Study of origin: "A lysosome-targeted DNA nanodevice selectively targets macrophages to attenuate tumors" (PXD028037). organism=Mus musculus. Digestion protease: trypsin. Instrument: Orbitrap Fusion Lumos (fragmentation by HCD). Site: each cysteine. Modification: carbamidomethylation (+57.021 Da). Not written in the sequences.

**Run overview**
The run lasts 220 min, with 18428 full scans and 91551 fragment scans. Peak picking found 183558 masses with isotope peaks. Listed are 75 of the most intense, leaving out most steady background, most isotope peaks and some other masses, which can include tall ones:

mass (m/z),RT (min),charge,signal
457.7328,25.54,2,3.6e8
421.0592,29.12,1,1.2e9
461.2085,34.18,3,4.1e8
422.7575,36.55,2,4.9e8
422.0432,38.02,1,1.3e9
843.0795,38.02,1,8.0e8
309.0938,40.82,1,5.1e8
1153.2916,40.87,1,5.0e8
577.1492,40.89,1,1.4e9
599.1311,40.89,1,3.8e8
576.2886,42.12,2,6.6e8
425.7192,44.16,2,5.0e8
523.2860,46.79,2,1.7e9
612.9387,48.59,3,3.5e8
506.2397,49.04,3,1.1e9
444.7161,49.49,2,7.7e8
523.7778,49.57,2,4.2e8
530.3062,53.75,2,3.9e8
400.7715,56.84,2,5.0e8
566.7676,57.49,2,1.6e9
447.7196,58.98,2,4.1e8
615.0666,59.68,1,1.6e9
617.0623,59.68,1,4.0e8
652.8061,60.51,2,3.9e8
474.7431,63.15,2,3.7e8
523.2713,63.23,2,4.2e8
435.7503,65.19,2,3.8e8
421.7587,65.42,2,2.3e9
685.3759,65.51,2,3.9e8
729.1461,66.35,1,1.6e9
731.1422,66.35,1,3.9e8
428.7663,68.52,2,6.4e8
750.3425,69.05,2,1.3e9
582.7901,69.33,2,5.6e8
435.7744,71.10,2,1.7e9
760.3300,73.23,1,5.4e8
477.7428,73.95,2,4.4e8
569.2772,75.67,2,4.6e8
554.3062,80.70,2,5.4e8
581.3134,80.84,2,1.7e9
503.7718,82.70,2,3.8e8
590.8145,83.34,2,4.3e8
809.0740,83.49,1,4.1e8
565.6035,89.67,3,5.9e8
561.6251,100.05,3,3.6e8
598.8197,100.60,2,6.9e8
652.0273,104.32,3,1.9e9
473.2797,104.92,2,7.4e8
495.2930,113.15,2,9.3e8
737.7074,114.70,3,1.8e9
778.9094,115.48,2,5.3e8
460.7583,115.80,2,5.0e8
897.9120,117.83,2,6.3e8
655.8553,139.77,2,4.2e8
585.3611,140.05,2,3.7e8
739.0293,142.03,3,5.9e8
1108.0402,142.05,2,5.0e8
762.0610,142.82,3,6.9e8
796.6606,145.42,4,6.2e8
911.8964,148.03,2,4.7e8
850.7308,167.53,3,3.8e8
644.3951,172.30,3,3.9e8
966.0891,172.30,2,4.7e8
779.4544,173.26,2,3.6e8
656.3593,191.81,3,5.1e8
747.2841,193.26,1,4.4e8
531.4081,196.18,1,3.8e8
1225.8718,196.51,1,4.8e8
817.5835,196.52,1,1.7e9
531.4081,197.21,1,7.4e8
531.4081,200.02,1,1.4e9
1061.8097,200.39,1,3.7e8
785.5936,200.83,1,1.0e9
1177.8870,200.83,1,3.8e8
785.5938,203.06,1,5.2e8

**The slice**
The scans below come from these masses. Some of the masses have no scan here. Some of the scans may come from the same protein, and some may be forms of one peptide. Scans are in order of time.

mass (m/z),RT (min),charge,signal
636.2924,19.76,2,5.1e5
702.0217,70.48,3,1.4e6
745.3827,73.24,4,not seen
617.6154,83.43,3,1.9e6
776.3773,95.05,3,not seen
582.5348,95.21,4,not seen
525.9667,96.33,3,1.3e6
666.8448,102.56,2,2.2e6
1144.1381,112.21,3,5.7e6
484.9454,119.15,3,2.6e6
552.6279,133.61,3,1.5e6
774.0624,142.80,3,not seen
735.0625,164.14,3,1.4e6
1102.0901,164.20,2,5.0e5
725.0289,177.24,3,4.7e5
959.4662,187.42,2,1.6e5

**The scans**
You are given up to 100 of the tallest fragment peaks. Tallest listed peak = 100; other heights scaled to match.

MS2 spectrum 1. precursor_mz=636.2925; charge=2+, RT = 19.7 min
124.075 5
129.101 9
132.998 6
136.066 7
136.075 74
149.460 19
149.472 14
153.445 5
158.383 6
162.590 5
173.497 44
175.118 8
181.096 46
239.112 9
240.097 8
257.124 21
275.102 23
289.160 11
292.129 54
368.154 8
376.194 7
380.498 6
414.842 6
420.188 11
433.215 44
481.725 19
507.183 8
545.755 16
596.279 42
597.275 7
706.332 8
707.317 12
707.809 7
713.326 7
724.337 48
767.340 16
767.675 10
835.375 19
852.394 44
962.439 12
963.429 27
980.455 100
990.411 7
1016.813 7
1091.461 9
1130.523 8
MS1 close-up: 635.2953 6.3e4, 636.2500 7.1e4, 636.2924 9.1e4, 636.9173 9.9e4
Annotated peaks:
- y(1) +R, 175.118
- y(3) +GG, 289.160
- y(4) +S, 376.194
- y(5) +G, 433.215
- y(6) +Y, 596.279
- y(7) +Q, 724.337
- y(8) +Q, 852.394
- y(9) +Q, 980.455
- b(2) +YQ, 292.129
- b(3) +Q, 420.188
- y(7)-H2O, 706.332
- y(7)-NH3, 707.317
- y(8)-NH3, 835.375
- y(9)-H2O, 962.439
- y(9)-NH3, 963.429
- y(9)-H2O++, 481.725
- y(10)-H2O++, 545.755
- b(2)-NH3, 275.102
- internal QQ, 257.124
- Imm-Y, 136.075
Candidate peptides:
- YQQQQYGSGGR | high
Source protein: Heterogeneous nuclear ribonucleoprotein A/B (Hnrnpab, Q99020)

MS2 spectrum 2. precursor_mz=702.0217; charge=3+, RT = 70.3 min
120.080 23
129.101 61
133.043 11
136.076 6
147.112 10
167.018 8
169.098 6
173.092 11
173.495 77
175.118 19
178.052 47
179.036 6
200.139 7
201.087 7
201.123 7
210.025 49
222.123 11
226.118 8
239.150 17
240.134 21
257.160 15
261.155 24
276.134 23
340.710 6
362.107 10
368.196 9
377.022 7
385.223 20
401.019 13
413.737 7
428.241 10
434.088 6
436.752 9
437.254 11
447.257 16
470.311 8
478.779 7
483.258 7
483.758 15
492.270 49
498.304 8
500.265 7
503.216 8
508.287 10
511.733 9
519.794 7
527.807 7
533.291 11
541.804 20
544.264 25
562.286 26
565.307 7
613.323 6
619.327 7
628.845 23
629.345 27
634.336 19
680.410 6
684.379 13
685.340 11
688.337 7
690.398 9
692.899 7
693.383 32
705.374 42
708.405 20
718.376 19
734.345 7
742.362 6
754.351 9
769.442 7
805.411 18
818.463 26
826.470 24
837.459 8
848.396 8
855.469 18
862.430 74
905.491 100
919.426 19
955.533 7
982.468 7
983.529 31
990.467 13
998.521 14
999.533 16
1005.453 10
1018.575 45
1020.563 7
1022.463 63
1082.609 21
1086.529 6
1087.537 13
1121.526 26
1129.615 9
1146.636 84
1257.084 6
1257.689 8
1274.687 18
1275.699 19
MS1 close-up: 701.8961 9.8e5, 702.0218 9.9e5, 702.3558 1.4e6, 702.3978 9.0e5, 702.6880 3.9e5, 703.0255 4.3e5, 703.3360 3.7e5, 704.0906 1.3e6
Annotated peaks:
- y(1) +K, 147.112
- y(2) +N, 261.155
- y(4) +SV, 447.257
- y(5) +D, 562.286
- y(7) +GV, 718.376
- y(8) +S, 805.411
- y(9) +G, 862.430
- y(10) +C, 1022.463
- y(10)++, 511.733
- y(11) +V, 1121.526
- b(4), 508.287
- b(6) +TV, 708.405
- b(7) +F, 855.469
- b(7)++, 428.241
- b(8) +Q, 983.529
- b(8)++, 492.270
- b(9) +V, 1082.609
- b(9)++, 541.804
- y(1)-H2O, 129.101
- y(5)-H2O, 544.264
- y(10)-NH3++, 503.216
- b(6)-H2O, 690.398
- b(7)-H2O, 837.459
- b(8)-H2O++, 483.258
- b(8)-NH3++, 483.758
- b(9)-NH3++, 533.291
- b(12)-NH3++, 685.340
- a(6), 680.410
- a(8), 955.533
- Imm-F, 120.080
- Imm-C(cam), 133.043
Candidate peptides:
- KIEHTVFQVCGSGVDSVNK | high
Source protein: Protein mono-ADP-ribosyltransferase PARP14 (Parp14, Q2EMV9)

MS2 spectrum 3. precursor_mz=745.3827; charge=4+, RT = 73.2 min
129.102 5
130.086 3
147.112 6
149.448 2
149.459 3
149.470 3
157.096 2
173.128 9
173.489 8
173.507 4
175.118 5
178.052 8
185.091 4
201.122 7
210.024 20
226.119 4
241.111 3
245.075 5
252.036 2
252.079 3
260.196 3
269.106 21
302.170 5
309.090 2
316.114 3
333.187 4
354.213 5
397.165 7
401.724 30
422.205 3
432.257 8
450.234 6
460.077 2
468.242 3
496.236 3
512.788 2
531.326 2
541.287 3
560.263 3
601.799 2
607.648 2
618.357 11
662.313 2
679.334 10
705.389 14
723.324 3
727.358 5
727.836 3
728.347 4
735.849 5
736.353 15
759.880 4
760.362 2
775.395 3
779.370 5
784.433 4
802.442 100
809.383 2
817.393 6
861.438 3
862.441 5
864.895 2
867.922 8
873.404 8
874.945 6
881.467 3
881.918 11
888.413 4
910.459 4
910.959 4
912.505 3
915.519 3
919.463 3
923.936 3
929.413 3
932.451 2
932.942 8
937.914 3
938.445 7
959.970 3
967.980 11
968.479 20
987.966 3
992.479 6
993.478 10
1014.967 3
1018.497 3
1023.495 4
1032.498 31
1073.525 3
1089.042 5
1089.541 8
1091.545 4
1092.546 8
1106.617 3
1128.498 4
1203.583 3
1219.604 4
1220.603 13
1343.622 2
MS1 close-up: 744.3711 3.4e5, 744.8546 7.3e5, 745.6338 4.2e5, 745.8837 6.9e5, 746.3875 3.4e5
Annotated peaks:
- y(1) +R, 175.118
- y(3) +AS, 333.187
- y(4) +V, 432.257
- y(5) +V, 531.326
- y(6) +S, 618.357
- y(7) +S, 705.389
- y(8) +P, 802.442
- y(8)++, 401.724
- y(9) +I, 915.519
- y(18)++, 888.413
- y(23)+++, 775.395
- b(2) +SI, 201.122
- b(3) +T, 302.170
- b(8), 881.467
- b(10) +PK, 1106.617
- b(17)++, 874.945
- b(18)++ +A, 910.459
- b(19)++ +D, 967.980
- b(20)++ +E, 1032.498
- b(21)++ +I, 1089.042
- y(8)-H2O, 784.433
- y(15)-H2O++, 735.849
- y(15)-NH3++, 736.353
- y(20)-NH3++, 992.479
- b(20)-H2O++, 1023.495
- a(2), 173.128
- internal PS-CO, 157.096
- internal PS, 185.091
- internal PQ, 226.119
- internal DE, 245.075
- internal ADE, 316.114
- internal PQK, 354.213
- b(18)++ isotope, 910.959
- b(19)++ isotope, 968.479
- b(21)++ isotope, 1089.541
Candidate peptides:
- SITPQKPEPKPETGSGNADEIPSSVVASR | high
Source protein: Oligophrenin-1 (Ophn1, Q99J31)

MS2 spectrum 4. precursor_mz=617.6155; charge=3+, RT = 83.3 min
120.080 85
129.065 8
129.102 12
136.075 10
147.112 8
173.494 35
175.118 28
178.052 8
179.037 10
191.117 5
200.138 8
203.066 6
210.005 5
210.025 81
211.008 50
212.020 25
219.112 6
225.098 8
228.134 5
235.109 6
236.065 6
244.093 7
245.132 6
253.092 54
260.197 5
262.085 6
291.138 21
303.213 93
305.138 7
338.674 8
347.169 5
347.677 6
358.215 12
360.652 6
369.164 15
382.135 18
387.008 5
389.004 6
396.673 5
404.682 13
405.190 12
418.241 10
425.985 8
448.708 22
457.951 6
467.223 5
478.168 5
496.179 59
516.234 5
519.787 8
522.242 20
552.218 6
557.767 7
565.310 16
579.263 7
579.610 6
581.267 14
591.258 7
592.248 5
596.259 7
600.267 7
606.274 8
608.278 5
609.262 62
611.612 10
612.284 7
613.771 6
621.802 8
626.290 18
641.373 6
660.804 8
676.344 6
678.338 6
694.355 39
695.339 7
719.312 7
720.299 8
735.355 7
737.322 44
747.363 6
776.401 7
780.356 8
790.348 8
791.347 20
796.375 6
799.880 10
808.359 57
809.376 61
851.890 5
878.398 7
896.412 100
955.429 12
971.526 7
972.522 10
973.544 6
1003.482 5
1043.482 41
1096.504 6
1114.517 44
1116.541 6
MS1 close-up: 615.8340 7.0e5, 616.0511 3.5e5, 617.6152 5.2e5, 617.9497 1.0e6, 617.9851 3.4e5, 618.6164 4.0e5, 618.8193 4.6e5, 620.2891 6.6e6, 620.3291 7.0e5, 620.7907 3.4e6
Annotated peaks:
- y(1) +R, 175.118
- y(2) +K, 303.213
- y(3) +D, 418.241
- y(4) +F, 565.310
- y(5) +E, 694.355
- y(5)++, 347.677
- y(6) +D, 809.376
- y(6)++, 405.190
- y(7) +S, 896.412
- y(7)++, 448.708
- y(8) +F, 1043.482
- y(8)++, 522.242
- y(9) +A, 1114.517
- y(9)++, 557.767
- y(11)++ +IQ, 678.338
- y(12)++ +N, 735.355
- y(13)++ +E, 799.880
- b(2) +DH, 253.092
- b(3) +E, 382.135
- b(4) +N, 496.179
- b(5) +I, 609.262
- b(5)++, 305.138
- b(6) +Q, 737.322
- b(6)++, 369.164
- b(7) +A, 808.359
- b(7)++, 404.682
- b(8) +F, 955.429
- y(5)-H2O, 676.344
- y(5)-H2O++, 338.674
- y(7)-H2O, 878.398
- y(9)-H2O, 1096.504
- b(4)-H2O, 478.168
- b(5)-H2O, 591.258
- b(6)-H2O, 719.312
- b(6)-NH3, 720.299
- b(6)-NH3++, 360.652
- b(7)-H2O, 790.348
- a(2), 225.098
- a(5), 581.267
- p-H2O+++, 611.612
- internal AF-CO, 191.117
- internal NI-CO, 200.138
- internal SD, 203.066
- internal AF, 219.112
- internal NI, 228.134
- internal FS, 235.109
- internal EN, 244.093
- internal QAF, 347.169
- Imm-F, 120.080
Candidate peptides:
- DHENIQAFSDEFDKR | high
Source protein: Protein mono-ADP-ribosyltransferase PARP14 (Parp14, Q2EMV9)

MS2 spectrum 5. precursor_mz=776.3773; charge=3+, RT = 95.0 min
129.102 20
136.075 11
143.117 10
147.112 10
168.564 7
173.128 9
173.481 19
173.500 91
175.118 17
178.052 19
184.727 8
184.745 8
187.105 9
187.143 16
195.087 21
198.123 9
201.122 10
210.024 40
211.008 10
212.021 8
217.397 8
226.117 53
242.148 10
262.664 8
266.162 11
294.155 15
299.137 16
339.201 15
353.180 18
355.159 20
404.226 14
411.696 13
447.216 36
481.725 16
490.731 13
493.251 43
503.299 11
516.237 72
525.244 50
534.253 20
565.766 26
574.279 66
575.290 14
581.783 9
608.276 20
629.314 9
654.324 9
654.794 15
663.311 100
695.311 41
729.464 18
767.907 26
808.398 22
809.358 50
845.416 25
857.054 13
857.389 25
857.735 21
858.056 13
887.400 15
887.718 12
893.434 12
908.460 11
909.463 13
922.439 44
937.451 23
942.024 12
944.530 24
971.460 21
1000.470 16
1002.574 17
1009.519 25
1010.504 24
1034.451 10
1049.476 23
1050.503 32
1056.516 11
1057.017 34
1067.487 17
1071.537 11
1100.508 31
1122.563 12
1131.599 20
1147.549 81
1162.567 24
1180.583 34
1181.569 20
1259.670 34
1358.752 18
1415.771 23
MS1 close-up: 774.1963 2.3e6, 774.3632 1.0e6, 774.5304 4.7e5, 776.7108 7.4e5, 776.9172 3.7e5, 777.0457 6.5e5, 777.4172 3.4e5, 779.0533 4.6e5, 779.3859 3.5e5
Annotated peaks:
- y(1) +R, 175.118
- y(4) +GFN, 493.251
- y(5) +N(deam), 608.276
- y(6) +S, 695.311
- y(7) +N, 809.358
- y(8) +L, 922.439
- y(9) +Q, 1050.503
- y(10) +P, 1147.549
- y(10)++, 574.279
- b(7)++, 411.696
- b(8) +A, 893.434
- b(8)++, 447.216
- b(9)++ +S, 490.731
- b(10) +S, 1067.487
- b(10)++, 534.253
- b(11) +L, 1180.583
- y(10)-NH3++, 565.766
- b(9)-H2O++, 481.725
- b(10)-H2O, 1049.476
- b(10)-H2O++, 525.244
- b(11)-H2O, 1162.567
- b(11)-H2O++, 581.783
- b(15)-NH3++, 808.398
- b(18)-H2O++, 937.451
- internal LPQ, 339.201
Candidate peptides:
- HLFHGTEASSLPQLNSN(deam)GFNR | high
Source protein: Protein mono-ADP-ribosyltransferase PARP14 (Parp14, Q2EMV9)

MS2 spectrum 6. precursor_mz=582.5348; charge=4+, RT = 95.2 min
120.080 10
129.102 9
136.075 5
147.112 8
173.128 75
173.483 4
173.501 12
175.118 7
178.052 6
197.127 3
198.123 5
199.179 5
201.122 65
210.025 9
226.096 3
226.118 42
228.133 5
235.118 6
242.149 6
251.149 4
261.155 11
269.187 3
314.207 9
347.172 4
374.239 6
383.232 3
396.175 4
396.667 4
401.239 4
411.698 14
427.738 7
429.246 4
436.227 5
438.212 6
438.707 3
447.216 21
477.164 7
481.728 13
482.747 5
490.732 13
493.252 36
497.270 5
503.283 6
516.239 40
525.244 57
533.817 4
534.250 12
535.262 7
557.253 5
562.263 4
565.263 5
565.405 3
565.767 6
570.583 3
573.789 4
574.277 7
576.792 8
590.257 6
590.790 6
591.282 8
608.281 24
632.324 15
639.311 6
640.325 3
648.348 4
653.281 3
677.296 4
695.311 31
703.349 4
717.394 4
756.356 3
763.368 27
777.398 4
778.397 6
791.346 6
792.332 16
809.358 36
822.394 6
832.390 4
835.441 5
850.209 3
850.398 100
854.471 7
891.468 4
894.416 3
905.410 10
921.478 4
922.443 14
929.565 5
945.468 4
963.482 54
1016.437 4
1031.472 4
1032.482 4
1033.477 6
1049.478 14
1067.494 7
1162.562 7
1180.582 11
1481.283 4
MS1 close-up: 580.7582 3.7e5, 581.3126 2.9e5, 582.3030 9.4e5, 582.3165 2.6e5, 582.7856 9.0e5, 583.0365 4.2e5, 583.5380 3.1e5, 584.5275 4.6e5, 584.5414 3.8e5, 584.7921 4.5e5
Same neutral mass as scan 5, at another charge and at about the same time. Shared peaks include scan 5's b(11), y(1), y(4), y(5), y(6), y(7), y(8) and y(10)++.
Annotated peaks:
- y(1) +R, 175.118
- y(3) +FN, 436.227
- y(4) +G, 493.252
- y(5) +N(deam), 608.281
- y(6) +S, 695.311
- y(7) +N, 809.358
- y(8) +L, 922.443
- y(10)++ +PQ, 574.277
- b(2) +HL, 251.149
- b(6)++, 347.172
- b(7) +E, 822.394
- b(7)++, 411.698
- b(8)++ +A, 447.216
- b(9)++ +S, 490.732
- b(10) +S, 1067.494
- b(10)++, 534.250
- b(11) +L, 1180.582
- b(11)++, 590.790
- b(12)++ +P, 639.311
- b(13)++ +Q, 703.349
- y(6)-H2O, 677.296
- y(7)-H2O, 791.346
- y(7)-NH3, 792.332
- y(7)-H2O++, 396.175
- y(7)-NH3++, 396.667
- y(8)-NH3, 905.410
- y(9)-H2O, 1032.482
- y(9)-NH3, 1033.477
- y(10)-H2O++, 565.263
- y(10)-NH3++, 565.767
- b(8)-H2O++, 438.212
- b(9)-H2O++, 481.728
- b(10)-H2O, 1049.478
- b(10)-H2O++, 525.244
- b(11)-H2O, 1162.562
- Imm-F, 120.080
Candidate peptides:
- HLFHGTEASSLPQLNSN(deam)GFNR | high
Source protein: Protein mono-ADP-ribosyltransferase PARP14 (Parp14, Q2EMV9)

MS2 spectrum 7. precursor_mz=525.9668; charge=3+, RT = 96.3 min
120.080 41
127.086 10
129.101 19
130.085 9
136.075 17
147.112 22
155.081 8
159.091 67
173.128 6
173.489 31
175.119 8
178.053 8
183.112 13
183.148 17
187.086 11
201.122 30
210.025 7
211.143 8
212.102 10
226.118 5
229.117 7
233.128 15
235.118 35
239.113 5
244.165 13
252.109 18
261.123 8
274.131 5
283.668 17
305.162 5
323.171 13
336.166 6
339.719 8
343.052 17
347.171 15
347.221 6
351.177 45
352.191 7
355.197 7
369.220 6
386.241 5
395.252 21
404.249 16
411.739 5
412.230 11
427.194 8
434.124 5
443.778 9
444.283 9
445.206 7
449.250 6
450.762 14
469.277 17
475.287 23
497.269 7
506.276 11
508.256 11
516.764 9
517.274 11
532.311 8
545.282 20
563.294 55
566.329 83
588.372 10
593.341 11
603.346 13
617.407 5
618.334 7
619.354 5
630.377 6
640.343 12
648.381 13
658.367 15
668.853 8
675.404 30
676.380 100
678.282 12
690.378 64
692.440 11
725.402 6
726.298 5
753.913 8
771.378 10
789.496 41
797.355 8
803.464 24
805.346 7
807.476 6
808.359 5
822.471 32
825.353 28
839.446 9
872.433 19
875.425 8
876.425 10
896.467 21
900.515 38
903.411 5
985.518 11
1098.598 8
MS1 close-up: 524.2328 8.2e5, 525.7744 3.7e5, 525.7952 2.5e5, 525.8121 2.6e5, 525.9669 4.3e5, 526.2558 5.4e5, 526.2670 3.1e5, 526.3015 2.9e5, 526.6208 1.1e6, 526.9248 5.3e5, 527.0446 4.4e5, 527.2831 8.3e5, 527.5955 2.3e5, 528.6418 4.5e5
Annotated peaks:
- y(1) +K, 147.112
- y(4) +GTV, 404.249
- y(5) +Q, 532.311
- y(6) +A, 603.346
- y(7) +S, 690.378
- y(8) +L, 803.464
- y(9) +P, 900.515
- y(9)++, 450.762
- b(2) +HP, 235.118
- b(3) +T, 336.166
- b(4) +L, 449.250
- b(5) +N, 563.294
- b(6) +L, 676.380
- y(1)-H2O, 129.101
- y(1)-NH3, 130.085
- y(4)-H2O, 386.241
- b(5)-H2O, 545.282
- b(6)-H2O, 658.367
- a(6), 648.381
- internal PLSAQ, 497.269
Candidate peptides:
- HPTLNLPLSAQGTVK | high
Source protein: Tapasin-related protein (Tapbpl, Q8VD31)
Likely also present: NHVPDDFWPPQPK [z=3] - y(2) 244.165, b(2) 252.109, b(3) 351.177, y(4) 469.277, y(5) 566.329, b(6) 678.282, b(7) 825.353

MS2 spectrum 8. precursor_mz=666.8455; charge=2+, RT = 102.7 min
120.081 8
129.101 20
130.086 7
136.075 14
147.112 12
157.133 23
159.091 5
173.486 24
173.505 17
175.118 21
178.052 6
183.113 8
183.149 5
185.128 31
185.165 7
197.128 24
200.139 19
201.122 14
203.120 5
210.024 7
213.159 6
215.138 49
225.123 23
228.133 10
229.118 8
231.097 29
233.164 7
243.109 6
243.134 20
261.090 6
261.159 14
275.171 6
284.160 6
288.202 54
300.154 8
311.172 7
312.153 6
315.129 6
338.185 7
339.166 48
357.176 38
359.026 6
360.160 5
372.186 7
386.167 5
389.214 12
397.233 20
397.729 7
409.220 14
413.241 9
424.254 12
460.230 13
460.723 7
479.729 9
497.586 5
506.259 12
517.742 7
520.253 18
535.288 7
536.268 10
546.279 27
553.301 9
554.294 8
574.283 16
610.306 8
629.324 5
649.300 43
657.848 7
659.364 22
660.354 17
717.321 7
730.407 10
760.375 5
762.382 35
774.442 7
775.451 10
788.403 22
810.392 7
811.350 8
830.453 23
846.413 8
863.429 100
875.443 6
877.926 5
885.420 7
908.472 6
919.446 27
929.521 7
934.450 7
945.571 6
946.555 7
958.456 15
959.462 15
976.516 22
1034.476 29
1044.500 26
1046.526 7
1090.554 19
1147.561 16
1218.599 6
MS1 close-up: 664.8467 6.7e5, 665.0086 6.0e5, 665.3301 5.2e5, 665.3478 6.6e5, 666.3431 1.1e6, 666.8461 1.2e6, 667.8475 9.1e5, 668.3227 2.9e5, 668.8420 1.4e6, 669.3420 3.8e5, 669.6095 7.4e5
Annotated peaks:
- y(1) +K, 147.112
- y(2) +Q, 275.171
- y(3) +N, 389.214
- y(4) +M, 520.253
- y(5) +E, 649.300
- y(6) +I, 762.382
- y(7) +T, 863.429
- y(8) +I, 976.516
- y(9) +N, 1090.554
- b(2) +EL, 243.134
- b(3) +N, 357.176
- y(1)-H2O, 129.101
- y(1)-NH3, 130.086
- y(3)-NH3, 372.186
- b(2)-H2O, 225.123
- b(3)-H2O, 339.166
- b(5)-H2O, 553.301
- a(2), 215.138
Candidate peptides:
- ELNITIEMNQK | high
Source protein: Protein mono-ADP-ribosyltransferase PARP14 (Parp14, Q2EMV9)
Likely also present: LALDMEIHAYR [z=2] - y(1) 175.118, b(2) 185.128, y(3) 409.220, b(4) 413.241, y(4) 546.279, y(5) 659.364, y(6) 788.403, y(7) 919.446, y(8) 1034.476, y(9) 1147.561, y(10) 1218.599

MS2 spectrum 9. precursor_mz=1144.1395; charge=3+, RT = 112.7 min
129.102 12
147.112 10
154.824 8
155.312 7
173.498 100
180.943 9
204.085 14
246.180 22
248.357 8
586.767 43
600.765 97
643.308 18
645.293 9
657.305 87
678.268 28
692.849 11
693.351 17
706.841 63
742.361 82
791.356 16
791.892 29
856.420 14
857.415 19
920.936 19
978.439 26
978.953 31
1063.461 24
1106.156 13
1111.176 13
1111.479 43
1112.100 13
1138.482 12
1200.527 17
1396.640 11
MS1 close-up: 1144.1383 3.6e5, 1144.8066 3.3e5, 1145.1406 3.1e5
Annotated peaks: nothing assigned
Candidate peptides: no peptide assigned

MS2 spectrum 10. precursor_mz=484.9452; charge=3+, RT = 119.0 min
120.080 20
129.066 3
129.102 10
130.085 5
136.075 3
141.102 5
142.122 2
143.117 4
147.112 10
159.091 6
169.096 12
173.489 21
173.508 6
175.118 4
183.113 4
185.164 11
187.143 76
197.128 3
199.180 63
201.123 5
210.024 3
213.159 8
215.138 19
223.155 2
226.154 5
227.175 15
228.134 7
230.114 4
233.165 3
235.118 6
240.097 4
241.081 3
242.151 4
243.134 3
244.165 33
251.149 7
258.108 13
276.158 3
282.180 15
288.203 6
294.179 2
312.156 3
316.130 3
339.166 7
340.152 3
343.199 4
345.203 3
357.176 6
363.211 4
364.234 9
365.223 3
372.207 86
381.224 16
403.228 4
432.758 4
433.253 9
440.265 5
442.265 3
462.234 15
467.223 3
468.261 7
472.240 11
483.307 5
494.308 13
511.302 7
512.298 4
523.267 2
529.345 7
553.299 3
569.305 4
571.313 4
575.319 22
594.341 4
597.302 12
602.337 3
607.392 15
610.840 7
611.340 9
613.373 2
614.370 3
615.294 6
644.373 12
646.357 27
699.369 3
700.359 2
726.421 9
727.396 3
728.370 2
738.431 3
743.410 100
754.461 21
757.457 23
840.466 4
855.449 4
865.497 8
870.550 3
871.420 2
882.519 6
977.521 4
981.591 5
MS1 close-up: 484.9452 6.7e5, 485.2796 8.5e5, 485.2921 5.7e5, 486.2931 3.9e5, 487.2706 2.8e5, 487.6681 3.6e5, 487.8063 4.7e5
Annotated peaks:
- y(1) +K, 147.112
- y(2) +P, 244.165
- y(3) +H, 381.224
- y(4) +L, 494.308
- y(5) +L, 607.392
- y(6) +F, 754.461
- y(7) +Q, 882.519
- y(8) +V, 981.591
- b(2) +TL, 215.138
- b(3) +Q, 343.199
- b(4) +E, 472.240
- b(5) +V, 571.313
- b(6) +Q, 699.369
- y(1)-H2O, 129.102
- y(1)-NH3, 130.085
- y(2)-H2O, 226.154
- y(3)-H2O, 363.211
- y(7)-NH3, 865.497
- y(7)-NH3++, 433.253
- y(10)-H2O++, 610.840
- y(10)-NH3++, 611.340
- b(2)-H2O, 197.128
- b(5)-H2O, 553.299
- a(2), 187.143
- internal QEV-H2O, 339.166
- internal QEV, 357.176
- internal LLH, 364.234
- internal FLLH, 511.302
- Imm-F, 120.080
Candidate peptides:
- TLQEVQFLLHPK | high
Source protein: Protein mono-ADP-ribosyltransferase PARP14 (Parp14, Q2EMV9)

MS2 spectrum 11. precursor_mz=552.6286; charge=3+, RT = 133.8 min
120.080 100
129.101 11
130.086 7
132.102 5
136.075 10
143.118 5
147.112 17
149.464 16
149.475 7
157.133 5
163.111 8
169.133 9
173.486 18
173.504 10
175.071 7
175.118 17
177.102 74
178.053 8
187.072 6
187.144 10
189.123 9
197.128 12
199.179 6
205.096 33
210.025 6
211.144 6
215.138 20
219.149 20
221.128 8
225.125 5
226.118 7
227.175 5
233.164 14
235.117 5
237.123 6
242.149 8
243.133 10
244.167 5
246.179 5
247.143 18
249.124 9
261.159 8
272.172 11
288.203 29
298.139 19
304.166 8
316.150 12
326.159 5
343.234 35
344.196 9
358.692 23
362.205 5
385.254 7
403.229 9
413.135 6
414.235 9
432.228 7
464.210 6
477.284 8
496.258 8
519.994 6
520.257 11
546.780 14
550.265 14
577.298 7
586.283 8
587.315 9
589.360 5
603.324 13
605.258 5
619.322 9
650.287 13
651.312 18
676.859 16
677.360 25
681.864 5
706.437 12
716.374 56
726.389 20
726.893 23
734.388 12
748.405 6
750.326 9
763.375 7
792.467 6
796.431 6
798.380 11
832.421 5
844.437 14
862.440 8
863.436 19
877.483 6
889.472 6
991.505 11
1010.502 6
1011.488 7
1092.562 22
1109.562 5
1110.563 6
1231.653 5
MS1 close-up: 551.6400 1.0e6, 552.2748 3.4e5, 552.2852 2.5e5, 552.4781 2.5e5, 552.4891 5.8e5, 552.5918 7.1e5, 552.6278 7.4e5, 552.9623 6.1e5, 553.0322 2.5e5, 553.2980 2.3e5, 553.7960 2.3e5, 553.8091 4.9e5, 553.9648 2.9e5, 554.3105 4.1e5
Annotated peaks:
- y(1) +K, 147.112
- y(2) +V, 246.179
- y(3) +P, 343.234
- y(7), 844.437
- y(8) +F, 991.505
- y(8)++, 496.258
- y(9) +T, 1092.562
- y(9)++, 546.780
- y(10)++ +I, 603.324
- y(11)++ +F, 676.859
- y(12)++ +V, 726.389
- b(2) +GF, 205.096
- b(3) +V, 304.166
- y(1)-H2O, 129.101
- y(1)-NH3, 130.086
- a(2), 177.102
- internal FIT-H2O, 344.196
- internal FIT, 362.205
- Imm-F, 120.080
- y(11)++ isotope, 677.360
- y(12)++ isotope, 726.893
Candidate peptides:
- GFVFITFKEEDPVK | high
Source protein: Heterogeneous nuclear ribonucleoprotein A/B (Hnrnpab, Q99020)

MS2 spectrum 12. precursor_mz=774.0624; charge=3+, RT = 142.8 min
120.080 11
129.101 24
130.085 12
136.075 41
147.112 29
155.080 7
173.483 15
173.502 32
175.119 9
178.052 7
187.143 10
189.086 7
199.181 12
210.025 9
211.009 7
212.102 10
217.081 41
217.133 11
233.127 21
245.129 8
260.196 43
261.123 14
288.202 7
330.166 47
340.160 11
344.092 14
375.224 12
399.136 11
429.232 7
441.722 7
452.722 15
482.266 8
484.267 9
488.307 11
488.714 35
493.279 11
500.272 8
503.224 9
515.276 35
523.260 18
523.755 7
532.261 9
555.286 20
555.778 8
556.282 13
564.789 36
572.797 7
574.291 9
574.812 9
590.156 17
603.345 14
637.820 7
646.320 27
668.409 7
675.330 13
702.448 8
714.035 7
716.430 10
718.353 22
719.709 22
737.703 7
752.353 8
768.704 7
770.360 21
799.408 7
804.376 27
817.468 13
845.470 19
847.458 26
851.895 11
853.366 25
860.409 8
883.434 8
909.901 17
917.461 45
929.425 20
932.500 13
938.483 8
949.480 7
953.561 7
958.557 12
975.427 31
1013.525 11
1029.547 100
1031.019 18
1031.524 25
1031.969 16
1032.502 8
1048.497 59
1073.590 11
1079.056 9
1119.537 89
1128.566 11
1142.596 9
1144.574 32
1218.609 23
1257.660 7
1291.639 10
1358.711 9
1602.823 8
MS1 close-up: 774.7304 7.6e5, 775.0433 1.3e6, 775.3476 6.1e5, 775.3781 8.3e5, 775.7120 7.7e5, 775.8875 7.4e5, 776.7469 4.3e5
Annotated peaks:
- y(1) +K, 147.112
- y(2) +L, 260.196
- y(3) +D, 375.224
- y(4) +L, 488.307
- y(6) +TI, 702.448
- y(7) +D, 817.468
- y(8) +D, 932.500
- y(9) +P, 1029.547
- y(9)++, 515.276
- y(10) +D, 1144.574
- y(10)++, 572.797
- y(11) +I, 1257.660
- y(12) +T, 1358.711
- y(14) +PF, 1602.823
- y(20)++, 1079.056
- y(20)+++, 719.709
- b(2) +YP, 261.123
- b(5) +GGQ, 503.224
- b(7) +SK, 718.353
- b(10)++ +PFT, 532.261
- b(12) +ID, 1291.639
- b(12)++, 646.320
- b(14)++ +PD, 752.353
- b(16)++ +DT, 860.409
- y(1)-H2O, 129.101
- y(1)-NH3, 130.085
- b(10)-H2O++, 523.260
- b(10)-NH3++, 523.755
- b(16)-NH3++, 851.895
- a(2), 233.127
- internal PGG, 212.102
- internal TID, 330.166
- internal PGGQ, 340.160
- internal PGGQSK, 555.286
- internal PFTID, 574.291
- Imm-F, 120.080
- Imm-Y, 136.075
Candidate peptides:
- YPGGQSKPFTIDPDDTILDLK | high
Source protein: 2'-5'-oligoadenylate synthase-like protein 2 (Oasl2, Q9Z2F2)

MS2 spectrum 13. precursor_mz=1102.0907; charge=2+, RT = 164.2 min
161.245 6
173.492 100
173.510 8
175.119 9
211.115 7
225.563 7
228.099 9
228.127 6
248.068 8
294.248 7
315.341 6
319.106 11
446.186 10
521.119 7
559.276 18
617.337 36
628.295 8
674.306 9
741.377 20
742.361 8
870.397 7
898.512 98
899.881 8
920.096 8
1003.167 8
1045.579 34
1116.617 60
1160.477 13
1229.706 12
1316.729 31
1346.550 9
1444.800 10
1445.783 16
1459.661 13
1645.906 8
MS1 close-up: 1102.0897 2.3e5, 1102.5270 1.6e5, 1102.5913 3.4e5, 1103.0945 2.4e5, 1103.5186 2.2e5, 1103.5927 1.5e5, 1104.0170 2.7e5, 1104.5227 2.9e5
Annotated peaks:
- y(1) +R, 175.119
- y(6), 617.337
- y(9) +PAI, 898.512
- y(10) +F, 1045.579
- y(11) +A, 1116.617
- y(12) +I, 1229.706
- y(13) +S, 1316.729
- y(14) +Q, 1444.800
- b(4), 446.186
- b(5) +L, 559.276
- b(6)-H2O, 628.295
- b(7)-H2O, 741.377
- b(7)-NH3, 742.361
Candidate peptides:
- TTENLSLQSIAFPAIGTGNLR | high
Source protein: Protein mono-ADP-ribosyltransferase PARP14 (Parp14, Q2EMV9)

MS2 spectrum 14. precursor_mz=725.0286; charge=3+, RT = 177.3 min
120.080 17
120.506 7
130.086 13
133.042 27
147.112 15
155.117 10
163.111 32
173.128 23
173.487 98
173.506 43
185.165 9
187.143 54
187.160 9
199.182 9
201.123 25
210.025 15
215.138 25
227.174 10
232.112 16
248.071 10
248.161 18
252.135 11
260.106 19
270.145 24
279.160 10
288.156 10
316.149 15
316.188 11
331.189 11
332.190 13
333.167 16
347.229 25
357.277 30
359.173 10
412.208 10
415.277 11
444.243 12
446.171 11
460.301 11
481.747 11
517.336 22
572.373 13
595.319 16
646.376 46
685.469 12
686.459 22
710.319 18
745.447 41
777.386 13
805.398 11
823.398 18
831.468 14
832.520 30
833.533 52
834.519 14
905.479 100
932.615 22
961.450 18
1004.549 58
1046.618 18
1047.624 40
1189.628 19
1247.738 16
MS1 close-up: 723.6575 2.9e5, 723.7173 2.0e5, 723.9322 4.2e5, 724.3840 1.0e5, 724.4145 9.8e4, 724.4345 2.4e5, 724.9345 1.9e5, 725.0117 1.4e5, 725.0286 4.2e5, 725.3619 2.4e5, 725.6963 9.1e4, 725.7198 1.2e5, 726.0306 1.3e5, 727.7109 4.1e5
Annotated peaks:
- y(1) +K, 147.112
- y(2) +T, 248.161
- y(3) +V, 347.229
- y(5) +GI, 517.336
- y(6) +E, 646.376
- y(7) +V, 745.447
- y(8) +C, 905.479
- y(9) +V, 1004.549
- b(2) +TL, 215.138
- b(3) +T, 316.188
- b(6) +SCF, 710.319
- b(7) +L, 823.398
- y(1)-NH3, 130.086
- y(8)-H2O++, 444.243
- b(7)-H2O, 805.398
- a(2), 187.143
- internal CVV, 359.173
- internal CVEG, 446.171
- Imm-F, 120.080
- Imm-C(cam), 133.042
Candidate peptides:
- TLTSCFLSCVVCVEGIVTK | high
Source protein: DNA replication licensing factor MCM3 (Mcm3, P25206)

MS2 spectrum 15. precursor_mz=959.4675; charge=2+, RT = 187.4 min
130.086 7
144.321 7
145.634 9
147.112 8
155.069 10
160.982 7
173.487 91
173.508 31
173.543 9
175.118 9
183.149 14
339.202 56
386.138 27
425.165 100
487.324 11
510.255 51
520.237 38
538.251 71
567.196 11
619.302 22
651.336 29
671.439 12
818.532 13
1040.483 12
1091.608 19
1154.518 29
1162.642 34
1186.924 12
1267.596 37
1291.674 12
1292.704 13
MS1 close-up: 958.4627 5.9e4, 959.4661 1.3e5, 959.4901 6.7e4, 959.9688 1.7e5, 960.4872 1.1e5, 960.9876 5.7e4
Annotated peaks:
- y(1) +R, 175.118
- y(4) +TED, 520.237
- y(5) +V, 619.302
- y(9), 1154.518
- y(10) +L, 1267.596
- b(4), 425.165
- b(5) +I, 538.251
- b(6) +I, 651.336
- a(5), 510.255
Candidate peptides:
- (pyro)-QPTDIILDCFLVTEDR | fairly high
Source protein: Tapasin-related protein (Tapbpl, Q8VD31)

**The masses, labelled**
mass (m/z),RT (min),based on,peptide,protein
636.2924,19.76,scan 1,YQQQQYGSGGR,Hnrnpab
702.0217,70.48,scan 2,KIEHTVFQVCGSGVDSVNK,Parp14
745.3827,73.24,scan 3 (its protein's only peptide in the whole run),SITPQKPEPKPETGSGNADEIPSSVVASR,Ophn1 (rests on one peptide)
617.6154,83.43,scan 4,DHENIQAFSDEFDKR,Parp14
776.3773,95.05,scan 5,HLFHGTEASSLPQLNSN(deam)GFNR,Parp14
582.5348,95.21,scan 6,HLFHGTEASSLPQLNSN(deam)GFNR,Parp14
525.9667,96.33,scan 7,HPTLNLPLSAQGTVK,Tapbpl
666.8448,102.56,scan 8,ELNITIEMNQK,Parp14
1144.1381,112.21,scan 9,not assigned,-
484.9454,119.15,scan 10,TLQEVQFLLHPK,Parp14
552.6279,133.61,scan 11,GFVFITFKEEDPVK,Hnrnpab
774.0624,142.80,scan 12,YPGGQSKPFTIDPDDTILDLK,Oasl2
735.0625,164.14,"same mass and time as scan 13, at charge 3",TTENLSLQSIAFPAIGTGNLR,Parp14
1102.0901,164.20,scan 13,TTENLSLQSIAFPAIGTGNLR,Parp14
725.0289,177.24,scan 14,TLTSCFLSCVVCVEGIVTK,Mcm3
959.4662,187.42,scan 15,(pyro)-QPTDIILDCFLVTEDR,Tapbpl

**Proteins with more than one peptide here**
- Scans 1 and 11: 2 peptides of Heterogeneous nuclear ribonucleoprotein A/B (Hnrnpab, Q99020). These scans cover residues 201-214 and 240-250 of its 285 residues.
- Scans 2, 4, 5, 6, 8, 10 and 13: 6 peptides of Protein mono-ADP-ribosyltransferase PARP14 (Parp14, Q2EMV9). These scans cover residues 1130-1150, 1175-1201, 1439-1457, 1497-1507 and 1695-1715 of its 1817 residues.
- Scans 7 and 15: 2 peptides of Tapasin-related protein (Tapbpl, Q8VD31). These scans cover residues 35-50 and 177-191 of its 451 residues.